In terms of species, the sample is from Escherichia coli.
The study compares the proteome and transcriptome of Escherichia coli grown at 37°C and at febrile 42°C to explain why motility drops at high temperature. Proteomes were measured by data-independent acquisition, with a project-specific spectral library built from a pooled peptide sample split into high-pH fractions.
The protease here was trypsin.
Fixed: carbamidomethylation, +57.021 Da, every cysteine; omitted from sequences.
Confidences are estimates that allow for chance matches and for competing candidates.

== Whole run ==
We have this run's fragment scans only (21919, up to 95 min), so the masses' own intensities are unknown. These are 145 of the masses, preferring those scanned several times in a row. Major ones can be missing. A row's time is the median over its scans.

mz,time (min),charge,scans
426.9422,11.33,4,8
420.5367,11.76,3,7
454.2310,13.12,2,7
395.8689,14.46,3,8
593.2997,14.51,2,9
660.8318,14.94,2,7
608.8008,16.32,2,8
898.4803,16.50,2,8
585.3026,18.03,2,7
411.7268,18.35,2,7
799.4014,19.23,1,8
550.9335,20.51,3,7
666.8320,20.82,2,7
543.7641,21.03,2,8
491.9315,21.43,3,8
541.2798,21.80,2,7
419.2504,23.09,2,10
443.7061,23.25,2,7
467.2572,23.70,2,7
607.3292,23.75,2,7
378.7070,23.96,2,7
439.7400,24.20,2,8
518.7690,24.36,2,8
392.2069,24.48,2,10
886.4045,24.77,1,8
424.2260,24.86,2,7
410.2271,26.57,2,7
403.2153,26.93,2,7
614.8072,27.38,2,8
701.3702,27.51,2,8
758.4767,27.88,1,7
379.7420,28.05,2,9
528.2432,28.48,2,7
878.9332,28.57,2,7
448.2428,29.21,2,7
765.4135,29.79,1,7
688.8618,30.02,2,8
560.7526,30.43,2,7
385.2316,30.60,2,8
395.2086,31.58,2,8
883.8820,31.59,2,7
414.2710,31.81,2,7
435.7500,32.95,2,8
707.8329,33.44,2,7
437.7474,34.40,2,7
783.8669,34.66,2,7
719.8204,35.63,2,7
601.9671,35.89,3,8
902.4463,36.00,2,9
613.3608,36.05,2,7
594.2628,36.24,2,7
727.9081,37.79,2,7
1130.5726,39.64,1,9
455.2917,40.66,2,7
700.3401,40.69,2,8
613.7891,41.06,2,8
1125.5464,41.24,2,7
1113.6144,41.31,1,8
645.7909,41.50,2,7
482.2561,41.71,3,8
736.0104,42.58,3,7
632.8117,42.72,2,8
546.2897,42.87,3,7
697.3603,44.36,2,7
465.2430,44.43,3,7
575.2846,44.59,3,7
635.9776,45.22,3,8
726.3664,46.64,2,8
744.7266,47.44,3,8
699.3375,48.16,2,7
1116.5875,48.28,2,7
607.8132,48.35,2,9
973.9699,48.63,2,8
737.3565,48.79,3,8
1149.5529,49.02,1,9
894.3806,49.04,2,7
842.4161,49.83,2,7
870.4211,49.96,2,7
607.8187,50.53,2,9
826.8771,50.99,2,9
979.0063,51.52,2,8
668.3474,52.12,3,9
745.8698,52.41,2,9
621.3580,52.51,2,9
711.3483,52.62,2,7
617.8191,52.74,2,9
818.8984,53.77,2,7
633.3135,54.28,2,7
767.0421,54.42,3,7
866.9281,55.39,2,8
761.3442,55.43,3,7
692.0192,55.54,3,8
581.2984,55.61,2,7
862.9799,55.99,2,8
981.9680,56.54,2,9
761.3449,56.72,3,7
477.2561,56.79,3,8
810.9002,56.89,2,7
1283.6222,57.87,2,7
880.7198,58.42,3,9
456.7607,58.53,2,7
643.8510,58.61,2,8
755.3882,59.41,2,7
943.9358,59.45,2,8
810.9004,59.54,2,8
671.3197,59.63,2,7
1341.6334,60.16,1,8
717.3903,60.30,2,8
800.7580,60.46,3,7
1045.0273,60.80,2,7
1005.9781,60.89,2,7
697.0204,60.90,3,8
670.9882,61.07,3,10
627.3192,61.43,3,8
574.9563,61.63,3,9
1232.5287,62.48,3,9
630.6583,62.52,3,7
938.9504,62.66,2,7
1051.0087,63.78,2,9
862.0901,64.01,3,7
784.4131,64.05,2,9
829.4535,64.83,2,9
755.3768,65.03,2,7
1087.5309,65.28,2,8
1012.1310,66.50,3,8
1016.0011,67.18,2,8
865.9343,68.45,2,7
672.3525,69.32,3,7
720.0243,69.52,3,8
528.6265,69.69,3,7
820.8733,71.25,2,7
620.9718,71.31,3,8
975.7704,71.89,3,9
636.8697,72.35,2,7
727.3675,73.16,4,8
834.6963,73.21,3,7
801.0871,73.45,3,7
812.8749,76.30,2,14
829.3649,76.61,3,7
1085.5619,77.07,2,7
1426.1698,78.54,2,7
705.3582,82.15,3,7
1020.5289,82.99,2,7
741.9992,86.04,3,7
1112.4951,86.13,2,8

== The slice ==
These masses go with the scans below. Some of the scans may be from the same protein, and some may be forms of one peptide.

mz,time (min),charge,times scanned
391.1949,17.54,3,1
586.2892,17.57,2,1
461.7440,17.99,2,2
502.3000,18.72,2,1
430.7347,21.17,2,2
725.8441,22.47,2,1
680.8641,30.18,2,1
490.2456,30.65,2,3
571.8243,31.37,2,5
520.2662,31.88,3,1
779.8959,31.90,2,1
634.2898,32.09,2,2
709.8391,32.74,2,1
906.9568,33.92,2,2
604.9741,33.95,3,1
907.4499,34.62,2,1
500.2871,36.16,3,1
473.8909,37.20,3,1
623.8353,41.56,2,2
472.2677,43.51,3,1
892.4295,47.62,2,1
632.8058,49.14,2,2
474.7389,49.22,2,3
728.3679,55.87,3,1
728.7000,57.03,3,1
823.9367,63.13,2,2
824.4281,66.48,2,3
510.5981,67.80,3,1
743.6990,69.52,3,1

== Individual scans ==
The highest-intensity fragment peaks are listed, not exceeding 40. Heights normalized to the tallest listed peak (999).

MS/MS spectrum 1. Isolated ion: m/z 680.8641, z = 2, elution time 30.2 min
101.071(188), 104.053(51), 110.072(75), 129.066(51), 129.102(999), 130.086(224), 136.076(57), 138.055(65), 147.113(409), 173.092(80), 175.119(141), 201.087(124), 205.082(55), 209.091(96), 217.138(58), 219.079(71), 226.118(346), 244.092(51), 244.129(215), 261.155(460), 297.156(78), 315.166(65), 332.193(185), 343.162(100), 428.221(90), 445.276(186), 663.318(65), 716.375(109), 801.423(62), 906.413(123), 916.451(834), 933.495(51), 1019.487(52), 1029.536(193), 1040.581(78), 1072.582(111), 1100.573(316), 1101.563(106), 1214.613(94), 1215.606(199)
Ranking:
#1 AEARPIYDIANK 99%
Source protein: 2',3'-cyclic-nucleotide 2'-phosphodiesterase/3'-nucleotidase (cpdB, P08331)
Labelled peaks: y1-H2O (129.10), b8 (916.45), y2 (261.16), y1 (147.11), b10 (1100.57), y1-NH3 (130.09), a3 (244.13), b9 (1029.54), y4 (445.28), y3 (332.19), b2 (201.09), y9-NH3 (1072.58), b11 (1214.61), b4 (428.22), a2 (173.09), y3-NH3 (315.17), b7 (801.42), imm Y (136.08), y8 (933.50)

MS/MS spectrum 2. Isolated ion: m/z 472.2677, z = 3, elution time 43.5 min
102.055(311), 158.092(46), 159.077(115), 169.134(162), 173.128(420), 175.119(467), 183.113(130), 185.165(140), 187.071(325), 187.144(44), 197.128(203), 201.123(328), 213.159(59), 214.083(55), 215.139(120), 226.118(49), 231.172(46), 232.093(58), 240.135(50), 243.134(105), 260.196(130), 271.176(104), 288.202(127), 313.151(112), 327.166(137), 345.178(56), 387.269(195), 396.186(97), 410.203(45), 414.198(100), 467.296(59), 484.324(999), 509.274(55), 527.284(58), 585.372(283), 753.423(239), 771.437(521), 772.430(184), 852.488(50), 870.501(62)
Ranking:
#1 LSGSVTVGETPVIR 99%
Source protein: PTS system glucose-specific EIIA component (crr, P69783)
Labelled peaks: y4 (484.32), y7 (771.44), y1 (175.12), a2 (173.13), b2 (201.12), internal-GE (187.07), imm E (102.06), y5 (585.37), y7-H2O (753.42), internal-PV (197.13), y3 (387.27), internal-PV-CO (169.13), internal-VI-CO (185.17), b4-H2O (327.17), b2-H2O (183.11), y2 (288.20), internal-GE-CO (159.08), y2-NH3 (271.18), y8 (870.50), y4-NH3 (467.30), internal-VI (213.16), internal-SGS (232.09), b6-H2O (527.28), b4 (345.18), internal-SGS-H2O (214.08), b3-H2O (240.14), y8-H2O (852.49), y1-NH3 (158.09)

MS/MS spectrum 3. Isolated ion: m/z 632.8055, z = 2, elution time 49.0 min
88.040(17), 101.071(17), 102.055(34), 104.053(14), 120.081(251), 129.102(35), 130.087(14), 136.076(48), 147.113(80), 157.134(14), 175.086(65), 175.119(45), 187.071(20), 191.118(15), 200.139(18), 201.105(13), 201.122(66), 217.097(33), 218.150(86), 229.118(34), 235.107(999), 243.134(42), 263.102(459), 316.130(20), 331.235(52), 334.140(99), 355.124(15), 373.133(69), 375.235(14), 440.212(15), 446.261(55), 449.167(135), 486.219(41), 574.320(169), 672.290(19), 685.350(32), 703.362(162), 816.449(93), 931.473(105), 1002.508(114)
Ranking:
#1 DFADIEGADIAK 99%
Source protein: 2',3'-cyclic-nucleotide 2'-phosphodiesterase/3'-nucleotidase (cpdB, P08331)
Labelled peaks: a2 (235.11), b2 (263.10), imm F (120.08), y6 (574.32), y7 (703.36), b4 (449.17), y10 (1002.51), y9 (931.47), b3 (334.14), y8 (816.45), y2 (218.15), y1 (147.11), internal-EGAD (373.13), y2-NH3 (201.12), y4 (446.26), y3 (331.24), internal-IE (243.13), y1-H2O (129.10), imm E (102.06), internal-DI (229.12), y7-H2O (685.35), b3-H2O (316.13), internal-AD (187.07), y2-H2O (200.14), a1 (88.04), y1-NH3 (130.09)

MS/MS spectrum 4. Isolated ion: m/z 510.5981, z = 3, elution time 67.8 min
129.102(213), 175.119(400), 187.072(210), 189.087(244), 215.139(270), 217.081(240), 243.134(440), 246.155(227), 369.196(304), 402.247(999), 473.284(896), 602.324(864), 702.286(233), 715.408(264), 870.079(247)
Ranking:
#1 SEEDVAALLEAGVAR 99%
Source protein: 1-(5-phosphoribosyl)-5-[(5-phosphoribosylamino)methylideneamino] imidazole-4-carboxamide isomerase (hisA, Q9S5G4)
Labelled peaks: y4 (402.25), y5 (473.28), y6 (602.32), internal-LE (243.13), y1 (175.12), internal-LE-CO (215.14), y7 (715.41), a2 (189.09), b2 (217.08), b7 (702.29), y2 (246.16)

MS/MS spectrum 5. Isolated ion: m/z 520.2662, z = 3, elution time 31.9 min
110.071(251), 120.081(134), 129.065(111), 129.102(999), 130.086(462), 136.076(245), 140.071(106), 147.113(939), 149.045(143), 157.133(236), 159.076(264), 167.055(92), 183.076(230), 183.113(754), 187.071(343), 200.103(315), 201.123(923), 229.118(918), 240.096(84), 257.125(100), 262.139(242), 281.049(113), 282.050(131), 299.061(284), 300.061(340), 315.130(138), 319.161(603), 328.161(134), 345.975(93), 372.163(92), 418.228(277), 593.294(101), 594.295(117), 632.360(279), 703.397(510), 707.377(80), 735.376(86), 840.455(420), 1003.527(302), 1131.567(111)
Ranking:
#1 LDAQQYHALTVGDK 99%
Source protein: Uncharacterized protein YhhM (yhhM, P37615)
Labelled peaks: y1-H2O (129.10), y1 (147.11), a2 (201.12), b2 (229.12), y3 (319.16), y7 (703.40), y1-NH3 (130.09), y8 (840.46), internal-DA (187.07), internal-AQ (200.10), y9 (1003.53), y6 (632.36), y4 (418.23), internal-DA-CO (159.08), imm H (110.07), imm Y (136.08), y2 (262.14), internal-DAQ (315.13), internal-AQQ (328.16), y10 (1131.57), internal-QQ (257.13), internal-YHA (372.16)

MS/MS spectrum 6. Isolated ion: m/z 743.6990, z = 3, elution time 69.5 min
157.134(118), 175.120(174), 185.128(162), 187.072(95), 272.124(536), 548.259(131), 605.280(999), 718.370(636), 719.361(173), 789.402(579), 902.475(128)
Ranking:
#1 GDVLADGPSTDLGELALGQNMR 90%
Source protein: DNA-directed RNA polymerase subunit beta (rpoB, P0A8V4)
Labelled peaks: y5 (605.28), y6 (718.37), y7 (789.40), b3 (272.12), y1 (175.12), internal-LA (185.13), y4 (548.26), internal-LA-CO (157.13), internal-AD (187.07)

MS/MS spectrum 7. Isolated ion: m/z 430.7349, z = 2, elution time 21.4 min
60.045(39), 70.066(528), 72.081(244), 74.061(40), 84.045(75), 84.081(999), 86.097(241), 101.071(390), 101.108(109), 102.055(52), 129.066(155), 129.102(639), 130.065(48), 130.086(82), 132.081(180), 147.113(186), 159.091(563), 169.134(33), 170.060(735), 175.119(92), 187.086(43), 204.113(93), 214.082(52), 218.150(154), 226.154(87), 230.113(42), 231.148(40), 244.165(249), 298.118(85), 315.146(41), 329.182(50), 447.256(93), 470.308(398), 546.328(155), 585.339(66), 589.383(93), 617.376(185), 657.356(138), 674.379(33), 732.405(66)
Ranking:
#1 WQVTQAK 99%
Source protein: 2',3'-cyclic-nucleotide 2'-phosphodiesterase/3'-nucleotidase (cpdB, P08331)
Labelled peaks: imm K-NH3 (84.08), y1-H2O (129.10), imm W (159.09), imm Q (101.07), imm V (72.08), y1 (147.11), y5 (546.33), y2 (218.15), y6-NH3 (657.36), imm K (101.11), y4 (447.26), b2-NH3 (298.12), y1-NH3 (130.09), imm Q-NH3 (84.05), y3-NH3 (329.18), b2 (315.15), imm T (74.06), y6 (674.38)

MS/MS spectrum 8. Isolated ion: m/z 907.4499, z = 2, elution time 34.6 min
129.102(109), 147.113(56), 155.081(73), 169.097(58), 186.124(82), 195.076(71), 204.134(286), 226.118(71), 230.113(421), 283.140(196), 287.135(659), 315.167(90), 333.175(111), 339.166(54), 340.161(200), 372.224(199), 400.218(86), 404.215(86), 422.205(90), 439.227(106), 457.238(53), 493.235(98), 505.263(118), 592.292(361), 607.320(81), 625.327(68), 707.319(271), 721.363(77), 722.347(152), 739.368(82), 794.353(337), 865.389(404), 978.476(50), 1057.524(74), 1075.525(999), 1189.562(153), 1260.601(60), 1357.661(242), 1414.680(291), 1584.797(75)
Ranking:
#1 TQGLGPANPIASN[+0.9840]STAEGK 99%
Source protein: Probable lipoprotein YiaD (yiaD, P37665)
Labelled peaks: y11 (1075.53), b3 (287.14), b2 (230.11), y9 (865.39), y6 (592.29), y8 (794.35), y15 (1414.68), y2 (204.13), y7 (707.32), y14 (1357.66), internal-GPAN (340.16), a4 (372.22), internal-PAN (283.14), y12 (1189.56), b8-NH3 (722.35), y5 (505.26), y3 (333.18), y1-H2O (129.10), b5-H2O (439.23), y3-H2O (315.17), b4 (400.22), y4 (404.22), y2-H2O (186.12), b8 (739.37), b7-H2O (607.32), b8-H2O (721.36), y17 (1584.80), y11-H2O (1057.52), internal-GP (155.08), internal-GPA (226.12), b7 (625.33), y13 (1260.60), internal-PA (169.10), y1 (147.11), b5 (457.24), y10 (978.48)

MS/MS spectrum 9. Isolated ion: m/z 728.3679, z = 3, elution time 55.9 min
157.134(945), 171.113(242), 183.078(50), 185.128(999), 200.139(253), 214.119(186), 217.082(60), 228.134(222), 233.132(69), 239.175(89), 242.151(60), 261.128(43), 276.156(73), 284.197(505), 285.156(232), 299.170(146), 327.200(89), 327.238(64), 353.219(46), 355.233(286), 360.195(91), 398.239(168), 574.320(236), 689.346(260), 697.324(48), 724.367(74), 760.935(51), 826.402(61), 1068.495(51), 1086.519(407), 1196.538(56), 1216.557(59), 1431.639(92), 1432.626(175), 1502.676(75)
Ranking:
#1 ALVAVNLASEEPYHN[+0.9840]ALNEK 95%
Source protein: Universal stress protein E (uspE, P0AAC2)
Labelled peaks: b2 (185.13), a2 (157.13), b3 (284.20), y9 (1086.52), b4 (355.23), y6 (689.35), internal-NL-CO (200.14), internal-VA (171.11), y5 (574.32), internal-AVN (285.16), internal-NL (228.13), internal-VN (214.12), internal-AVNL (398.24), internal-NLA (299.17), y12 (1431.64), internal-VNL (327.20), y13 (1502.68), y2 (276.16), a4 (327.24), y7 (826.40), internal-SE (217.08)

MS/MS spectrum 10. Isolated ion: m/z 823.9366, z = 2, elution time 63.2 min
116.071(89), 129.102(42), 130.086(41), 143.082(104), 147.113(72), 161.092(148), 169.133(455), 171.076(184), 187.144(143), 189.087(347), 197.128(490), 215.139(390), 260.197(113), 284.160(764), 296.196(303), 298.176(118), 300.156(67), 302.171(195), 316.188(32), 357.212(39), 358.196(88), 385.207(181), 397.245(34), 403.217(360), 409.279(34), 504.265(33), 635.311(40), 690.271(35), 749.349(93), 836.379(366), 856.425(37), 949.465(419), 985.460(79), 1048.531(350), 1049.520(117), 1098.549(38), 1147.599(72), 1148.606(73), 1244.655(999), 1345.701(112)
Ranking:
#1 STLTPVVISNMDEIK 99%
Source protein: PTS system glucose-specific EIIA component (crr, P69783)
Labelled peaks: y11 (1244.66), b3-H2O (284.16), internal-PV (197.13), internal-PV-CO (169.13), y8 (949.47), internal-TL (215.14), y7 (836.38), b4 (403.22), y9 (1048.53), b2 (189.09), internal-PVV (296.20), b3 (302.17), b2-H2O (171.08), b4-H2O (385.21), a2 (161.09), internal-TL-CO (187.14), internal-TPV (298.18), y2 (260.20), y12 (1345.70), y6 (749.35), y10+i (1148.61), y1 (147.11), y10 (1147.60), y1-H2O (129.10), y1-NH3 (130.09), y5 (635.31), internal-TPVV (397.25), internal-PVVI (409.28), y4 (504.27), internal-TLT (316.19)

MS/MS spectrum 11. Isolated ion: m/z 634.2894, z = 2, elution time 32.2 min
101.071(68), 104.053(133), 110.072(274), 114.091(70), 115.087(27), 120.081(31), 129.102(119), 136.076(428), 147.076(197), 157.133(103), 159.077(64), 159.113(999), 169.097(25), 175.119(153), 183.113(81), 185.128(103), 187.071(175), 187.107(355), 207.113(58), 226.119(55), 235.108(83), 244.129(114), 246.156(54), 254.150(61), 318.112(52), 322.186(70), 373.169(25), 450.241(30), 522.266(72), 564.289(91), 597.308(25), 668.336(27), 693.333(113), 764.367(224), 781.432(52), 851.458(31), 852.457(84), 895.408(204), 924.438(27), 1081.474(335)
Ranking:
#1 SVGEMAENQFR 99%
Source protein: DNA-directed RNA polymerase subunit beta (rpoB, P0A8V4)
Labelled peaks: a2 (159.11), b2 (187.11), y9 (1081.47), y6 (764.37), y7 (895.41), internal-GE (187.07), y1 (175.12), imm M (104.05), b3 (244.13), y5 (693.33), y4 (564.29), y2 (322.19), imm Q (101.07), internal-GE-CO (159.08), b3-H2O (226.12), internal-GEM (318.11), imm F (120.08), y3 (450.24), b2-H2O (169.10), b4 (373.17)

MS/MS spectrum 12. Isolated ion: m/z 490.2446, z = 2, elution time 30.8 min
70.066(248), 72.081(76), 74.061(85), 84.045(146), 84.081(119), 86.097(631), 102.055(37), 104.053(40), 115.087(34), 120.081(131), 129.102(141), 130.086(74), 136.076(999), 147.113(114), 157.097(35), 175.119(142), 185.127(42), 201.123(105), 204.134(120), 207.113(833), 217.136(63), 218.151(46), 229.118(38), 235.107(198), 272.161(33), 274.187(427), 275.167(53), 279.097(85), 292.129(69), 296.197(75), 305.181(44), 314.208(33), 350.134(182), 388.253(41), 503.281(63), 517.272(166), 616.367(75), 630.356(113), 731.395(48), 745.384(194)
Ranking:
#1 AYDLGADVR 99%
Source protein: DNA-directed RNA polymerase subunit beta (rpoB, P0A8V4)
Labelled peaks: imm Y (136.08), a2 (207.11), imm L/I (86.10), y2 (274.19), b2 (235.11), y7 (745.38), b3 (350.13), y5 (517.27), y1 (175.12), y6 (630.36), internal-DL-CO (201.12), internal-YD (279.10), imm V (72.08), internal-DL (229.12)

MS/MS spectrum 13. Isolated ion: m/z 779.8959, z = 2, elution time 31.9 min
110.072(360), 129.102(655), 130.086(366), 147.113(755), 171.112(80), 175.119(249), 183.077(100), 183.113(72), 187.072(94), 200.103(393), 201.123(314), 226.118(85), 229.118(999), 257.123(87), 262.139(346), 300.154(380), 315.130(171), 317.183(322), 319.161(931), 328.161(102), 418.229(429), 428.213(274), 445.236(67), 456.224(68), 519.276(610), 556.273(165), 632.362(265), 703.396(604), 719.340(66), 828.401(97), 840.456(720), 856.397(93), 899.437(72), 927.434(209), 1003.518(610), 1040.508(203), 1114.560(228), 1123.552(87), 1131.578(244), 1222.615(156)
The same neutral mass as scan 5, at another charge and at about the same time. Shared peaks include scan 5's y2, y3, y4, y6, y7, y8, y9 and y10.
Ranking:
#1 LDAQQYHALTVGDK 99%
Source protein: Uncharacterized protein YhhM (yhhM, P37615)
Labelled peaks: b2 (229.12), y3 (319.16), y1 (147.11), y8 (840.46), y1-H2O (129.10), y5 (519.28), y9 (1003.52), y7 (703.40), y4 (418.23), internal-AQ (200.10), b3 (300.15), y1-NH3 (130.09), imm H (110.07), y2 (262.14), a2 (201.12), b4 (428.21), y6 (632.36), y10 (1131.58), y10-NH3 (1114.56), b8 (927.43), b9 (1040.51), internal-DAQ (315.13), b5 (556.27), b11-H2O (1222.62), internal-AQQ (328.16), a7 (828.40), internal-DA (187.07), b7 (856.40), internal-QQ (257.12), b10-H2O (1123.55), a8 (899.44), b6 (719.34)

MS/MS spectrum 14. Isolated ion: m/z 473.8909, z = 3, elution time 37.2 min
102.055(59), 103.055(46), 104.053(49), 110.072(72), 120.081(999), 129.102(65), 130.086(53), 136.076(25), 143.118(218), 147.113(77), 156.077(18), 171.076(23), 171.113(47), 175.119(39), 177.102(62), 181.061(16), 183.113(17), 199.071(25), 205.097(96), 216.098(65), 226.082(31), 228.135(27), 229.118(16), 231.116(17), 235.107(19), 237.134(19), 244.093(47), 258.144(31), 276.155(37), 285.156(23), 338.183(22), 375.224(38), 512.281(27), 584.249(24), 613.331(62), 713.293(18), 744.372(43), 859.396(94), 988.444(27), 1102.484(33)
Ranking:
#1 FGINEN[+0.9840]MTHVEK 98%
Source protein: Universal stress protein E (uspE, P0AAC2)
Labelled peaks: imm F (120.08), internal-GI-CO (143.12), b2 (205.10), y7 (859.40), y1 (147.11), imm H (110.07), internal-NE-CO (216.10), y1-H2O (129.10), a2 (177.10), y5 (613.33), imm E (102.06), y1-NH3 (130.09), imm M (104.05), internal-GI (171.11), internal-NE (244.09), y6 (744.37), y3 (375.22), y2 (276.16), y9 (1102.48), internal-NE-H2O (226.08), y2-H2O (258.14), y4 (512.28), y8 (988.44), internal-IN (228.14), internal-GIN (285.16), internal-THV (338.18), internal-HV (237.13), internal-VE (229.12)

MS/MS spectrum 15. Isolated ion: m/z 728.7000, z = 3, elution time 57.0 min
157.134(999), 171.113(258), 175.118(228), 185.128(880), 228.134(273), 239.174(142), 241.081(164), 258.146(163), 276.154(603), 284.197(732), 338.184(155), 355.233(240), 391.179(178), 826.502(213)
Ranking:
#1 ALVAVN[+0.9840]LASEEPYHNALN[+0.9840]EK 40%
#2 ALVAVNLASEEPYHN[+0.9840]ALN[+0.9840]EK 35%
#3 anything else 25%
Source protein: Universal stress protein E (uspE, P0AAC2), if the peptide is right
Labelled peaks (best match): a2 (157.13), b2 (185.13), b3 (284.20), y2 (276.15), internal-VA (171.11), b4 (355.23), y3 (391.18), y2-H2O (258.15)

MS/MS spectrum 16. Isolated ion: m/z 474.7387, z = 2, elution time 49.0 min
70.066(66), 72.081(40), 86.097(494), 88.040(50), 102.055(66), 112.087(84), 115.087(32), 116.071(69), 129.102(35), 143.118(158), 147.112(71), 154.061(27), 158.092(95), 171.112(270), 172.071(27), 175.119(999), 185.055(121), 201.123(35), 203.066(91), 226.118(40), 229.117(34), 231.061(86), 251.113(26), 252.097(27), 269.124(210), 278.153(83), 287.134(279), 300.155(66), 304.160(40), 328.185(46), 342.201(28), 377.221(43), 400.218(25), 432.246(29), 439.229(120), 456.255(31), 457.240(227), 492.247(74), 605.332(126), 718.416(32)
Ranking:
#1 DDIIDVMK 99%
Source protein: DNA-directed RNA polymerase subunit beta (rpoB, P0A8V4)
Labelled peaks: imm L/I (86.10), y5 (605.33), a2 (203.07), b2 (231.06), y2 (278.15), y4 (492.25), y1 (147.11), a1 (88.04), internal-IDV (328.19), y3 (377.22), imm V (72.08), y1-H2O (129.10), y6 (718.42), internal-DII (342.20)

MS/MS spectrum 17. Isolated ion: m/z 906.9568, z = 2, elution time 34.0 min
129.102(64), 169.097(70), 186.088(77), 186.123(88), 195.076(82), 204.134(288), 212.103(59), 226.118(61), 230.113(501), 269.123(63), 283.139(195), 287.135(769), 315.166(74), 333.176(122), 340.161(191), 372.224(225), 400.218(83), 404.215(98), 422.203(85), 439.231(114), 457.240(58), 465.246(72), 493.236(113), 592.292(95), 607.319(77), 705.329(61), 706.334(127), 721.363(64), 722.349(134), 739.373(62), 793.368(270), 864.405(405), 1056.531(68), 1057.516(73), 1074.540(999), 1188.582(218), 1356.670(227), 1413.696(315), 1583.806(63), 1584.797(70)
Compared with scan 8, the neutral mass is about 0.99 Da lighter. The peaks in common include that scan's b3, b4, b5, b8, y2, y3, y4 and y6. Shifted by that mass: that scan's y7 to 706.33, y8 to 793.37, y9 to 864.41, y11 to 1074.54, y12 to 1188.58.
Ranking:
#1 TQGLGPANPIASNSTAEGK 99%
Source protein: Probable lipoprotein YiaD (yiaD, P37665)
Labelled peaks: y11 (1074.54), b3 (287.14), b2 (230.11), y9 (864.41), y15 (1413.70), y2 (204.13), y8 (793.37), y14 (1356.67), a4 (372.22), y12 (1188.58), internal-PAN (283.14), internal-GPAN (340.16), b8-NH3 (722.35), y7 (706.33), y3 (333.18), b5-H2O (439.23), y4 (404.22), y6 (592.29), y2-H2O (186.12), b4 (400.22), b7-H2O (607.32), internal-QG (186.09), y3-H2O (315.17), y11-NH3 (1057.52), internal-PA (169.10), y17+i (1584.80), y11-H2O (1056.53), b8-H2O (721.36), y1-H2O (129.10), y17 (1583.81), b3-H2O (269.12), b8 (739.37), internal-GPA (226.12), b2-H2O (212.10), b5 (457.24)

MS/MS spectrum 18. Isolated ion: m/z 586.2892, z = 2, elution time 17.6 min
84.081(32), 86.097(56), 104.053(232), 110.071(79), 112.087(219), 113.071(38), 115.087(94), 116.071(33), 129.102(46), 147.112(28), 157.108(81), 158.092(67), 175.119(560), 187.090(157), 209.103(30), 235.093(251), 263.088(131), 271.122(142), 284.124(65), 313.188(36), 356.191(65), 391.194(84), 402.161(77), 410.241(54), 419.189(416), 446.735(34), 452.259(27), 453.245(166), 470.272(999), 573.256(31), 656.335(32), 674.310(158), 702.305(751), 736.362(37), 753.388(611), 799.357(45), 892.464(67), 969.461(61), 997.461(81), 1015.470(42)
Ranking:
#1 MMRPGEPPTR 99%
Source protein: DNA-directed RNA polymerase subunit beta (rpoB, P0A8V4)
Labelled peaks: y4 (470.27), b6 (702.31), y7 (753.39), y1 (175.12), b3 (419.19), a2 (235.09), imm M (104.05), imm R-NH3 (112.09), y4-NH3 (453.25), a6 (674.31), b2 (263.09), a3 (391.19), y1-H2O (157.11), b9 (997.46), b3-NH3 (402.16), y1-NH3 (158.09), y8-NH3 (892.46), y3-NH3 (356.19), internal-PGE (284.12), a9 (969.46), b7 (799.36), y7-NH3 (736.36), y8-NH3^2 (446.74), y6 (656.34), y4-H2O (452.26)

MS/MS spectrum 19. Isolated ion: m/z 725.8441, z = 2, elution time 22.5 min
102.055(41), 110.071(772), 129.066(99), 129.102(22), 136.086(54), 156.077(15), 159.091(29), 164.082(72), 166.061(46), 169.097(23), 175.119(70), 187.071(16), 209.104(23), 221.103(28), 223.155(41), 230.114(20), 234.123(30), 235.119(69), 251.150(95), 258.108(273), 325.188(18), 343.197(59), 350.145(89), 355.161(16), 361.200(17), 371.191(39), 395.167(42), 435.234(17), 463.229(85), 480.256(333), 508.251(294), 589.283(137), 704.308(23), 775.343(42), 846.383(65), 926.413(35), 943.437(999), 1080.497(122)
Ranking:
#1 AGEIHPAADNNWR 99%
Source protein: 2',3'-cyclic-nucleotide 2'-phosphodiesterase/3'-nucleotidase (cpdB, P08331)
Labelled peaks: y8 (943.44), imm H (110.07), a5 (480.26), b5 (508.25), b3 (258.11), y4 (589.28), y9 (1080.50), b2 (129.07), internal-IH (251.15), y1 (175.12), internal-HP (235.12), y7 (846.38), a4 (343.20), y6 (775.34), imm E (102.06), internal-IH-CO (223.16), b4 (371.19), y8-NH3 (926.41), imm W (159.09), y5 (704.31), internal-PA (169.10), a3 (230.11), y2 (361.20), internal-GE (187.07), internal-PAAD (355.16)

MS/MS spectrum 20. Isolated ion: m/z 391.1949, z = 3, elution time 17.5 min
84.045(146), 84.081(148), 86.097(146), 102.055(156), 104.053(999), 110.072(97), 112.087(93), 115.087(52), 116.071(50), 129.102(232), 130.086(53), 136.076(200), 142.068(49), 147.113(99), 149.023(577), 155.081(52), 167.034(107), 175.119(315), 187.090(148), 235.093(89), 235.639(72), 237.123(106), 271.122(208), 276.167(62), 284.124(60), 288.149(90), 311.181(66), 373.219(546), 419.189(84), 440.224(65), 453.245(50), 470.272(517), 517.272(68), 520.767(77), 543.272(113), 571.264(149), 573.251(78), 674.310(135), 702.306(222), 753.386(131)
Same neutral mass as scan 18, in a different charge state and at about the same time. Recurring here: scan 18's b3, b6, y1, y4 and y7.
Ranking:
#1 MMRPGEPPTR 98%
Source protein: DNA-directed RNA polymerase subunit beta (rpoB, P0A8V4)
Labelled peaks: imm M (104.05), y3 (373.22), y4 (470.27), y1 (175.12), b6 (702.31), imm E (102.06), imm E-H2O (84.05), a6 (674.31), y7 (753.39), imm R-NH3 (112.09), internal-MR (288.15), a2 (235.09), b3 (419.19), y9^2 (520.77), y4^2 (235.64), internal-RPG (311.18), internal-RPGE (440.22), y2 (276.17), internal-PGE (284.12), internal-PG (155.08), y4-NH3 (453.25)

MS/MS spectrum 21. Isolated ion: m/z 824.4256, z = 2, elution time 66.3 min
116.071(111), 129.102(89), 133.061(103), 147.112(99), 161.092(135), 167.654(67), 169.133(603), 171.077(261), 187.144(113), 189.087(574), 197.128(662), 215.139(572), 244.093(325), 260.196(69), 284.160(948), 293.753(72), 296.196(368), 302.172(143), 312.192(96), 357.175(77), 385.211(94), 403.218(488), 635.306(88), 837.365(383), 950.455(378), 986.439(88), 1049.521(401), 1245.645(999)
Compared with scan 10, the neutral mass is about 0.98 Da heavier. The peaks in common include scan 10's b2, b3, b4, y1, y2 and y5. Shifted by that mass: scan 10's y7 to 837.37, y8 to 950.46, y9 to 1049.52, y11 to 1245.65.
Ranking:
#1 STLTPVVISN[+0.9840]MDEIK 95%
Source protein: PTS system glucose-specific EIIA component (crr, P69783)
Labelled peaks: y11 (1245.65), b3-H2O (284.16), internal-PV (197.13), internal-PV-CO (169.13), b2 (189.09), internal-TL (215.14), b4 (403.22), y9 (1049.52), y7 (837.37), y8 (950.46), internal-PVV (296.20), b2-H2O (171.08), b3 (302.17), a2 (161.09), internal-TL-CO (187.14), y1 (147.11), internal-LTP (312.19), b4-H2O (385.21), y1-H2O (129.10), y5 (635.31), y2 (260.20)

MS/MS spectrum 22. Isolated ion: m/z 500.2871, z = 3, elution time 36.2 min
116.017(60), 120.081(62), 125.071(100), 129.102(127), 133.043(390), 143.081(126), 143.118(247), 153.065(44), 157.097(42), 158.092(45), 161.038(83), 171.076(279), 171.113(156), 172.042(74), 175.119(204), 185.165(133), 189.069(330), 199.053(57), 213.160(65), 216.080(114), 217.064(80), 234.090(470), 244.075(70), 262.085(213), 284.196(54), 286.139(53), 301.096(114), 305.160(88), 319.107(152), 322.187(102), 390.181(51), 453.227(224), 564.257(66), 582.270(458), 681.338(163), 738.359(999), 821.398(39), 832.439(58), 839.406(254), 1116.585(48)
Ranking:
#1 AVLVAGGVEAEKLDK 90%
Source protein: DNA-directed RNA polymerase subunit beta (rpoB, P0A8V4)
Labelled peaks: a2 (143.12), b2 (171.11), y1-H2O (129.10), y7 (832.44), b3 (284.20), y11 (1116.59)

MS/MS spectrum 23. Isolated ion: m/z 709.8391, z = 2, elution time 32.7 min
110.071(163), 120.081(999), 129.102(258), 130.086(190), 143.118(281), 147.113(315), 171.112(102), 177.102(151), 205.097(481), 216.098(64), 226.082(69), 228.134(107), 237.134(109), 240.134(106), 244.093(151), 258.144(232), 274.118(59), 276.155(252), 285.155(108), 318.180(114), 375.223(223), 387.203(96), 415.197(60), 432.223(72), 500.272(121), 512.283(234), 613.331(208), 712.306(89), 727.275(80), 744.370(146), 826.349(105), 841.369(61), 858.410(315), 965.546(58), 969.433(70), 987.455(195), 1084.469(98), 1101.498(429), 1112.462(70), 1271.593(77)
Compared with scan 14, the neutral mass is about 0.99 Da lighter. Shared peaks include that scan's b2, y1, y2, y3, y4, y5 and y6. Moved by the same mass: scan 14's y7 to 858.41, y8 to 987.46, y9 to 1101.50.
Ranking:
#1 FGINENMTHVEK 99%
Source protein: Universal stress protein E (uspE, P0AAC2)
Labelled peaks: imm F (120.08), b2 (205.10), y9 (1101.50), y7 (858.41), y1 (147.11), internal-GI-CO (143.12), y1-H2O (129.10), y2 (276.16), y4 (512.28), y2-H2O (258.14), y3 (375.22), y5 (613.33), y8 (987.46), y1-NH3 (130.09), imm H (110.07), a2 (177.10), internal-NE (244.09), y6 (744.37), b3 (318.18), internal-HV (237.13), internal-GIN (285.16), internal-IN (228.13), internal-GI (171.11), y9-NH3 (1084.47), y11 (1271.59), b4 (432.22), internal-NE-H2O (226.08), internal-NE-CO (216.10), b4-NH3 (415.20)

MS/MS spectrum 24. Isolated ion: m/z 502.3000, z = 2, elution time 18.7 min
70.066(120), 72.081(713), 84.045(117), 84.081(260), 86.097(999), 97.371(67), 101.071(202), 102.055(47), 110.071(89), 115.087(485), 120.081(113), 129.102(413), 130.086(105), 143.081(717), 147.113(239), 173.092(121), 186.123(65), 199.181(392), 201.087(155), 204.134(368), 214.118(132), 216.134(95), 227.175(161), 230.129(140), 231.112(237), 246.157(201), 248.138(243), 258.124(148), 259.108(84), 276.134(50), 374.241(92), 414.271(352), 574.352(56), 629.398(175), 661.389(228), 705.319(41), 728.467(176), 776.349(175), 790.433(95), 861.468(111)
Ranking:
#1 QFVSKPIGK 99%
Source protein: 2',3'-cyclic-nucleotide 2'-phosphodiesterase/3'-nucleotidase (cpdB, P08331)
Labelled peaks: imm L/I (86.10), imm V (72.08), y1-H2O (129.10), y2 (204.13), y4 (414.27), imm K-NH3 (84.08), a2 (248.14), y1 (147.11), a1 (101.07), y7 (728.47), y6 (629.40), b2-H2O (258.12), imm P (70.07), imm Q-NH3 (84.05), imm F (120.08), y1-NH3 (130.09), internal-SK (216.13), b2-NH3 (259.11), y2-H2O (186.12), b2 (276.13)
Likely interfering peptide: AAAESSIQVK (2+, m/z 502.28): b2 (143.08), b3 (214.12), y3 (374.24), y5 (574.35), y6 (661.39), y7 (790.43), y8 (861.47)

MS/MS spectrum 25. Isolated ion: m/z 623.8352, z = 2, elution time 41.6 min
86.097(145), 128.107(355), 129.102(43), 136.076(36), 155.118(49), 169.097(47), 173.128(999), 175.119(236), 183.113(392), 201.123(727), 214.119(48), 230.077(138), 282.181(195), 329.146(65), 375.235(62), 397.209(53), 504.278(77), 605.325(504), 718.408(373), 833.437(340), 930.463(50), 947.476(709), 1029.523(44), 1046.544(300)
Ranking:
#1 VTVNDITETVR 99%
Source protein: 2',3'-cyclic-nucleotide 2'-phosphodiesterase/3'-nucleotidase (cpdB, P08331)
Labelled peaks: a2 (173.13), b2 (201.12), y8 (947.48), y5 (605.33), b2-H2O (183.11), y6 (718.41), y7 (833.44), y9 (1046.54), y1 (175.12), b3-H2O (282.18), imm L/I (86.10), internal-ND (230.08), y4 (504.28), internal-VND (329.15), y3 (375.24), b4-NH3 (397.21), internal-VN (214.12), y9-NH3 (1029.52)

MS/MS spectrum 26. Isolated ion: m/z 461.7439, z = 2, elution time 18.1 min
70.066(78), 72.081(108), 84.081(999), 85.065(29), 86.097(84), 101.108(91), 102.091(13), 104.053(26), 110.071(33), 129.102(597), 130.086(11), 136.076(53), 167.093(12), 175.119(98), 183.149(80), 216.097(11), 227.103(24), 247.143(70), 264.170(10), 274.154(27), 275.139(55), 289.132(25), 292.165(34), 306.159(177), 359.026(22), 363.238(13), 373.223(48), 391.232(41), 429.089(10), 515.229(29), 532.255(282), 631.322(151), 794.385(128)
Ranking:
#1 KYVPEMR 99%
Source protein: 2',3'-cyclic-nucleotide 2'-phosphodiesterase/3'-nucleotidase (cpdB, P08331)
Labelled peaks: imm K-NH3 (84.08), y4 (532.26), y2 (306.16), y5 (631.32), y6 (794.39), imm V (72.08), y1 (175.12), a1 (101.11), imm P (70.07), b2-NH3 (275.14), imm Y (136.08), b3-H2O (373.22), b3 (391.23), b2 (292.17), y4-NH3 (515.23), b2-H2O (274.15), imm M (104.05), y2-NH3 (289.13), internal-PE (227.10), a3 (363.24), a2 (264.17)

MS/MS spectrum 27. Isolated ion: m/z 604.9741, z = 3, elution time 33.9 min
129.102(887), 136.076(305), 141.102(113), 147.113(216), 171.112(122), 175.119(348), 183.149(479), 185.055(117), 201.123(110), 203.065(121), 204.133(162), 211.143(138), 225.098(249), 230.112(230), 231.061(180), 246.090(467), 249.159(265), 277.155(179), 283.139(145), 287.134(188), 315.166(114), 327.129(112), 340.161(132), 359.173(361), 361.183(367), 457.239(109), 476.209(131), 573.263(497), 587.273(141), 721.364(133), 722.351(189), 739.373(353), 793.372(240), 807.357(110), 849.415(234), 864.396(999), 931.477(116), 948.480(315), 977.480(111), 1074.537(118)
Same neutral mass as scan 17, at another charge and at about the same time. Recurring here: that scan's b2, b3, b5, b8, y2, y8, y9 and y11.
Ranking:
#1 TQGLGPANPIASNSTAEGK 99%
Source protein: Probable lipoprotein YiaD (yiaD, P37665)
Labelled peaks: y9 (864.40), y1-H2O (129.10), b8 (739.37), y8 (793.37), b2 (230.11), y1 (147.11), b8-NH3 (722.35), b3 (287.13), y2 (204.13), internal-PAN (283.14), b8-H2O (721.36), internal-GPAN (340.16), y11 (1074.54), y3-H2O (315.17), y10 (977.48), b5 (457.24)

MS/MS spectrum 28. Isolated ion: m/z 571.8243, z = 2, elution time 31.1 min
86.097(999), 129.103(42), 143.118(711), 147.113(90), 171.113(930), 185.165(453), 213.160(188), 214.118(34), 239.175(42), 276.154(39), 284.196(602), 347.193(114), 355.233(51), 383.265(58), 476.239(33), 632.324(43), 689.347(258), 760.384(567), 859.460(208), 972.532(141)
Against scan 22, this peptide measures about 356.21 Da lighter. Shared peaks include that scan's b2 and b3. Moved by the same mass: that scan's y7 to 476.24 (y4 here), y11 to 760.38 (y8 here).
Ranking:
#1 AVLVAGGVEAEK 99%
Source protein: DNA-directed RNA polymerase subunit beta (rpoB, P0A8V4)
Labelled peaks: imm L/I (86.10), b2 (171.11), a2 (143.12), b3 (284.20), y8 (760.38), internal-VL-CO (185.17), y7 (689.35), y9 (859.46), internal-VL (213.16), y10 (972.53), y3 (347.19), y1 (147.11), b4 (383.27), y6 (632.32), y1-H2O (129.10), y2 (276.15), internal-GGV (214.12), y4 (476.24)

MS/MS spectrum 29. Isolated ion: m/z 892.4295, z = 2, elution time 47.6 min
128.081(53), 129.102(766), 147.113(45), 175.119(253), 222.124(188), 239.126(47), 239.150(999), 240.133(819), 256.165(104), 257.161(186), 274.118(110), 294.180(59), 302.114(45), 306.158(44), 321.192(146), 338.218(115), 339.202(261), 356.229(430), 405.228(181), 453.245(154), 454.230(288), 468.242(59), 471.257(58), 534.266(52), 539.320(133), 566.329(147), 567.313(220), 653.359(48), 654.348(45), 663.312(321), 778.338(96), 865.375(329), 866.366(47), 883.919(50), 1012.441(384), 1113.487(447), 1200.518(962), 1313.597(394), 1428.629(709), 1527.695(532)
Ranking:
#1 QKVDLSTFSDEEVMR 99%
Source protein: DNA-directed RNA polymerase subunit beta (rpoB, P0A8V4)
Labelled peaks: b2-H2O (239.15), y10 (1200.52), b2-NH3 (240.13), y12 (1428.63), y13 (1527.70), y9 (1113.49), b3 (356.23), y11 (1313.60), y8 (1012.44), y7 (865.38), y5 (663.31), b4-NH3 (454.23), b3-NH3 (339.20), y1 (175.12), b5-NH3 (567.31), b2 (257.16), y3 (405.23), b4-H2O (453.25), b5-H2O (566.33), b3-H2O (338.22), y6 (778.34), b4 (471.26), y4 (534.27), parent-NH3^2 (883.92), b6-H2O (653.36), b6-NH3 (654.35), y2 (306.16)

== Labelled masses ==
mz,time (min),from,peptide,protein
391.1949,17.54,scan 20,MMRPGEPPTR,rpoB
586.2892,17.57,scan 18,MMRPGEPPTR,rpoB
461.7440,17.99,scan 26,KYVPEMR,cpdB
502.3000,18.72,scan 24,QFVSKPIGK,cpdB
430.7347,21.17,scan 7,WQVTQAK,cpdB
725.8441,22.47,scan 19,AGEIHPAADNNWR,cpdB
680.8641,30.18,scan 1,AEARPIYDIANK,cpdB
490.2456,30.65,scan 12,AYDLGADVR,rpoB
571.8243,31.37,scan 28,AVLVAGGVEAEK,rpoB
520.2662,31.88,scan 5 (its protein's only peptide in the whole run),LDAQQYHALTVGDK,yhhM (rests on one peptide)
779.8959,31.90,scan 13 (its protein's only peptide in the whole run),LDAQQYHALTVGDK,yhhM (rests on one peptide)
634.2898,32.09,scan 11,SVGEMAENQFR,rpoB
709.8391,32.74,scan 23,FGINENMTHVEK,uspE
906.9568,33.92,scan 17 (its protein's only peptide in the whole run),TQGLGPANPIASNSTAEGK,yiaD (rests on one peptide)
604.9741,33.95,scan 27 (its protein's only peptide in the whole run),TQGLGPANPIASNSTAEGK,yiaD (rests on one peptide)
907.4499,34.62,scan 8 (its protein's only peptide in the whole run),TQGLGPANPIASN[+0.9840]STAEGK,yiaD (rests on one peptide)
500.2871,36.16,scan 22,AVLVAGGVEAEKLDK,rpoB
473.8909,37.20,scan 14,FGINEN[+0.9840]MTHVEK,uspE
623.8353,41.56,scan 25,VTVNDITETVR,cpdB
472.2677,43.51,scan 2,LSGSVTVGETPVIR,crr
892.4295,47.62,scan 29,QKVDLSTFSDEEVMR,rpoB
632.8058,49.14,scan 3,DFADIEGADIAK,cpdB
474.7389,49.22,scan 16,DDIIDVMK,rpoB
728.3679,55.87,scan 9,ALVAVNLASEEPYHN[+0.9840]ALNEK,uspE
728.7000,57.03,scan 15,ALVAVN[+0.9840]LASEEPYHNALN[+0.9840]EK (only a guess),"uspE, if the peptide is right"
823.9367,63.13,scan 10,STLTPVVISNMDEIK,crr
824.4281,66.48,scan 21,STLTPVVISN[+0.9840]MDEIK,crr
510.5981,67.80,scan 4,SEEDVAALLEAGVAR,hisA
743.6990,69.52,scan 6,GDVLADGPSTDLGELALGQNMR,rpoB

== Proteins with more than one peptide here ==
- Scans 1, 3, 7, 19, 24, 25 and 26: 7 peptides of 2',3'-cyclic-nucleotide 2'-phosphodiesterase/3'-nucleotidase (cpdB, P08331). These scans cover residues 196-213, 266-277, 309-327, 350-358 and 582-594 of its 647 residues.
- Scans 2, 10 and 21: 2 peptides of PTS system glucose-specific EIIA component (crr, P69783). These scans cover residues 134-148 and 153-166 of its 169 residues.
- Scans 6, 11, 12, 16, 18, 20, 22, 28 and 29: 8 peptides of DNA-directed RNA polymerase subunit beta (rpoB, P0A8V4). These scans cover residues 369-378, 423-430, 455-465, 780-801, 977-991 and 1148-1171 of its 1342 residues.
- Scans 9, 14 and 23: 2 peptides of Universal stress protein E (uspE, P0AAC2). These scans cover residues 156-175 and 236-247 of its 316 residues. Scan 15 may belong here too.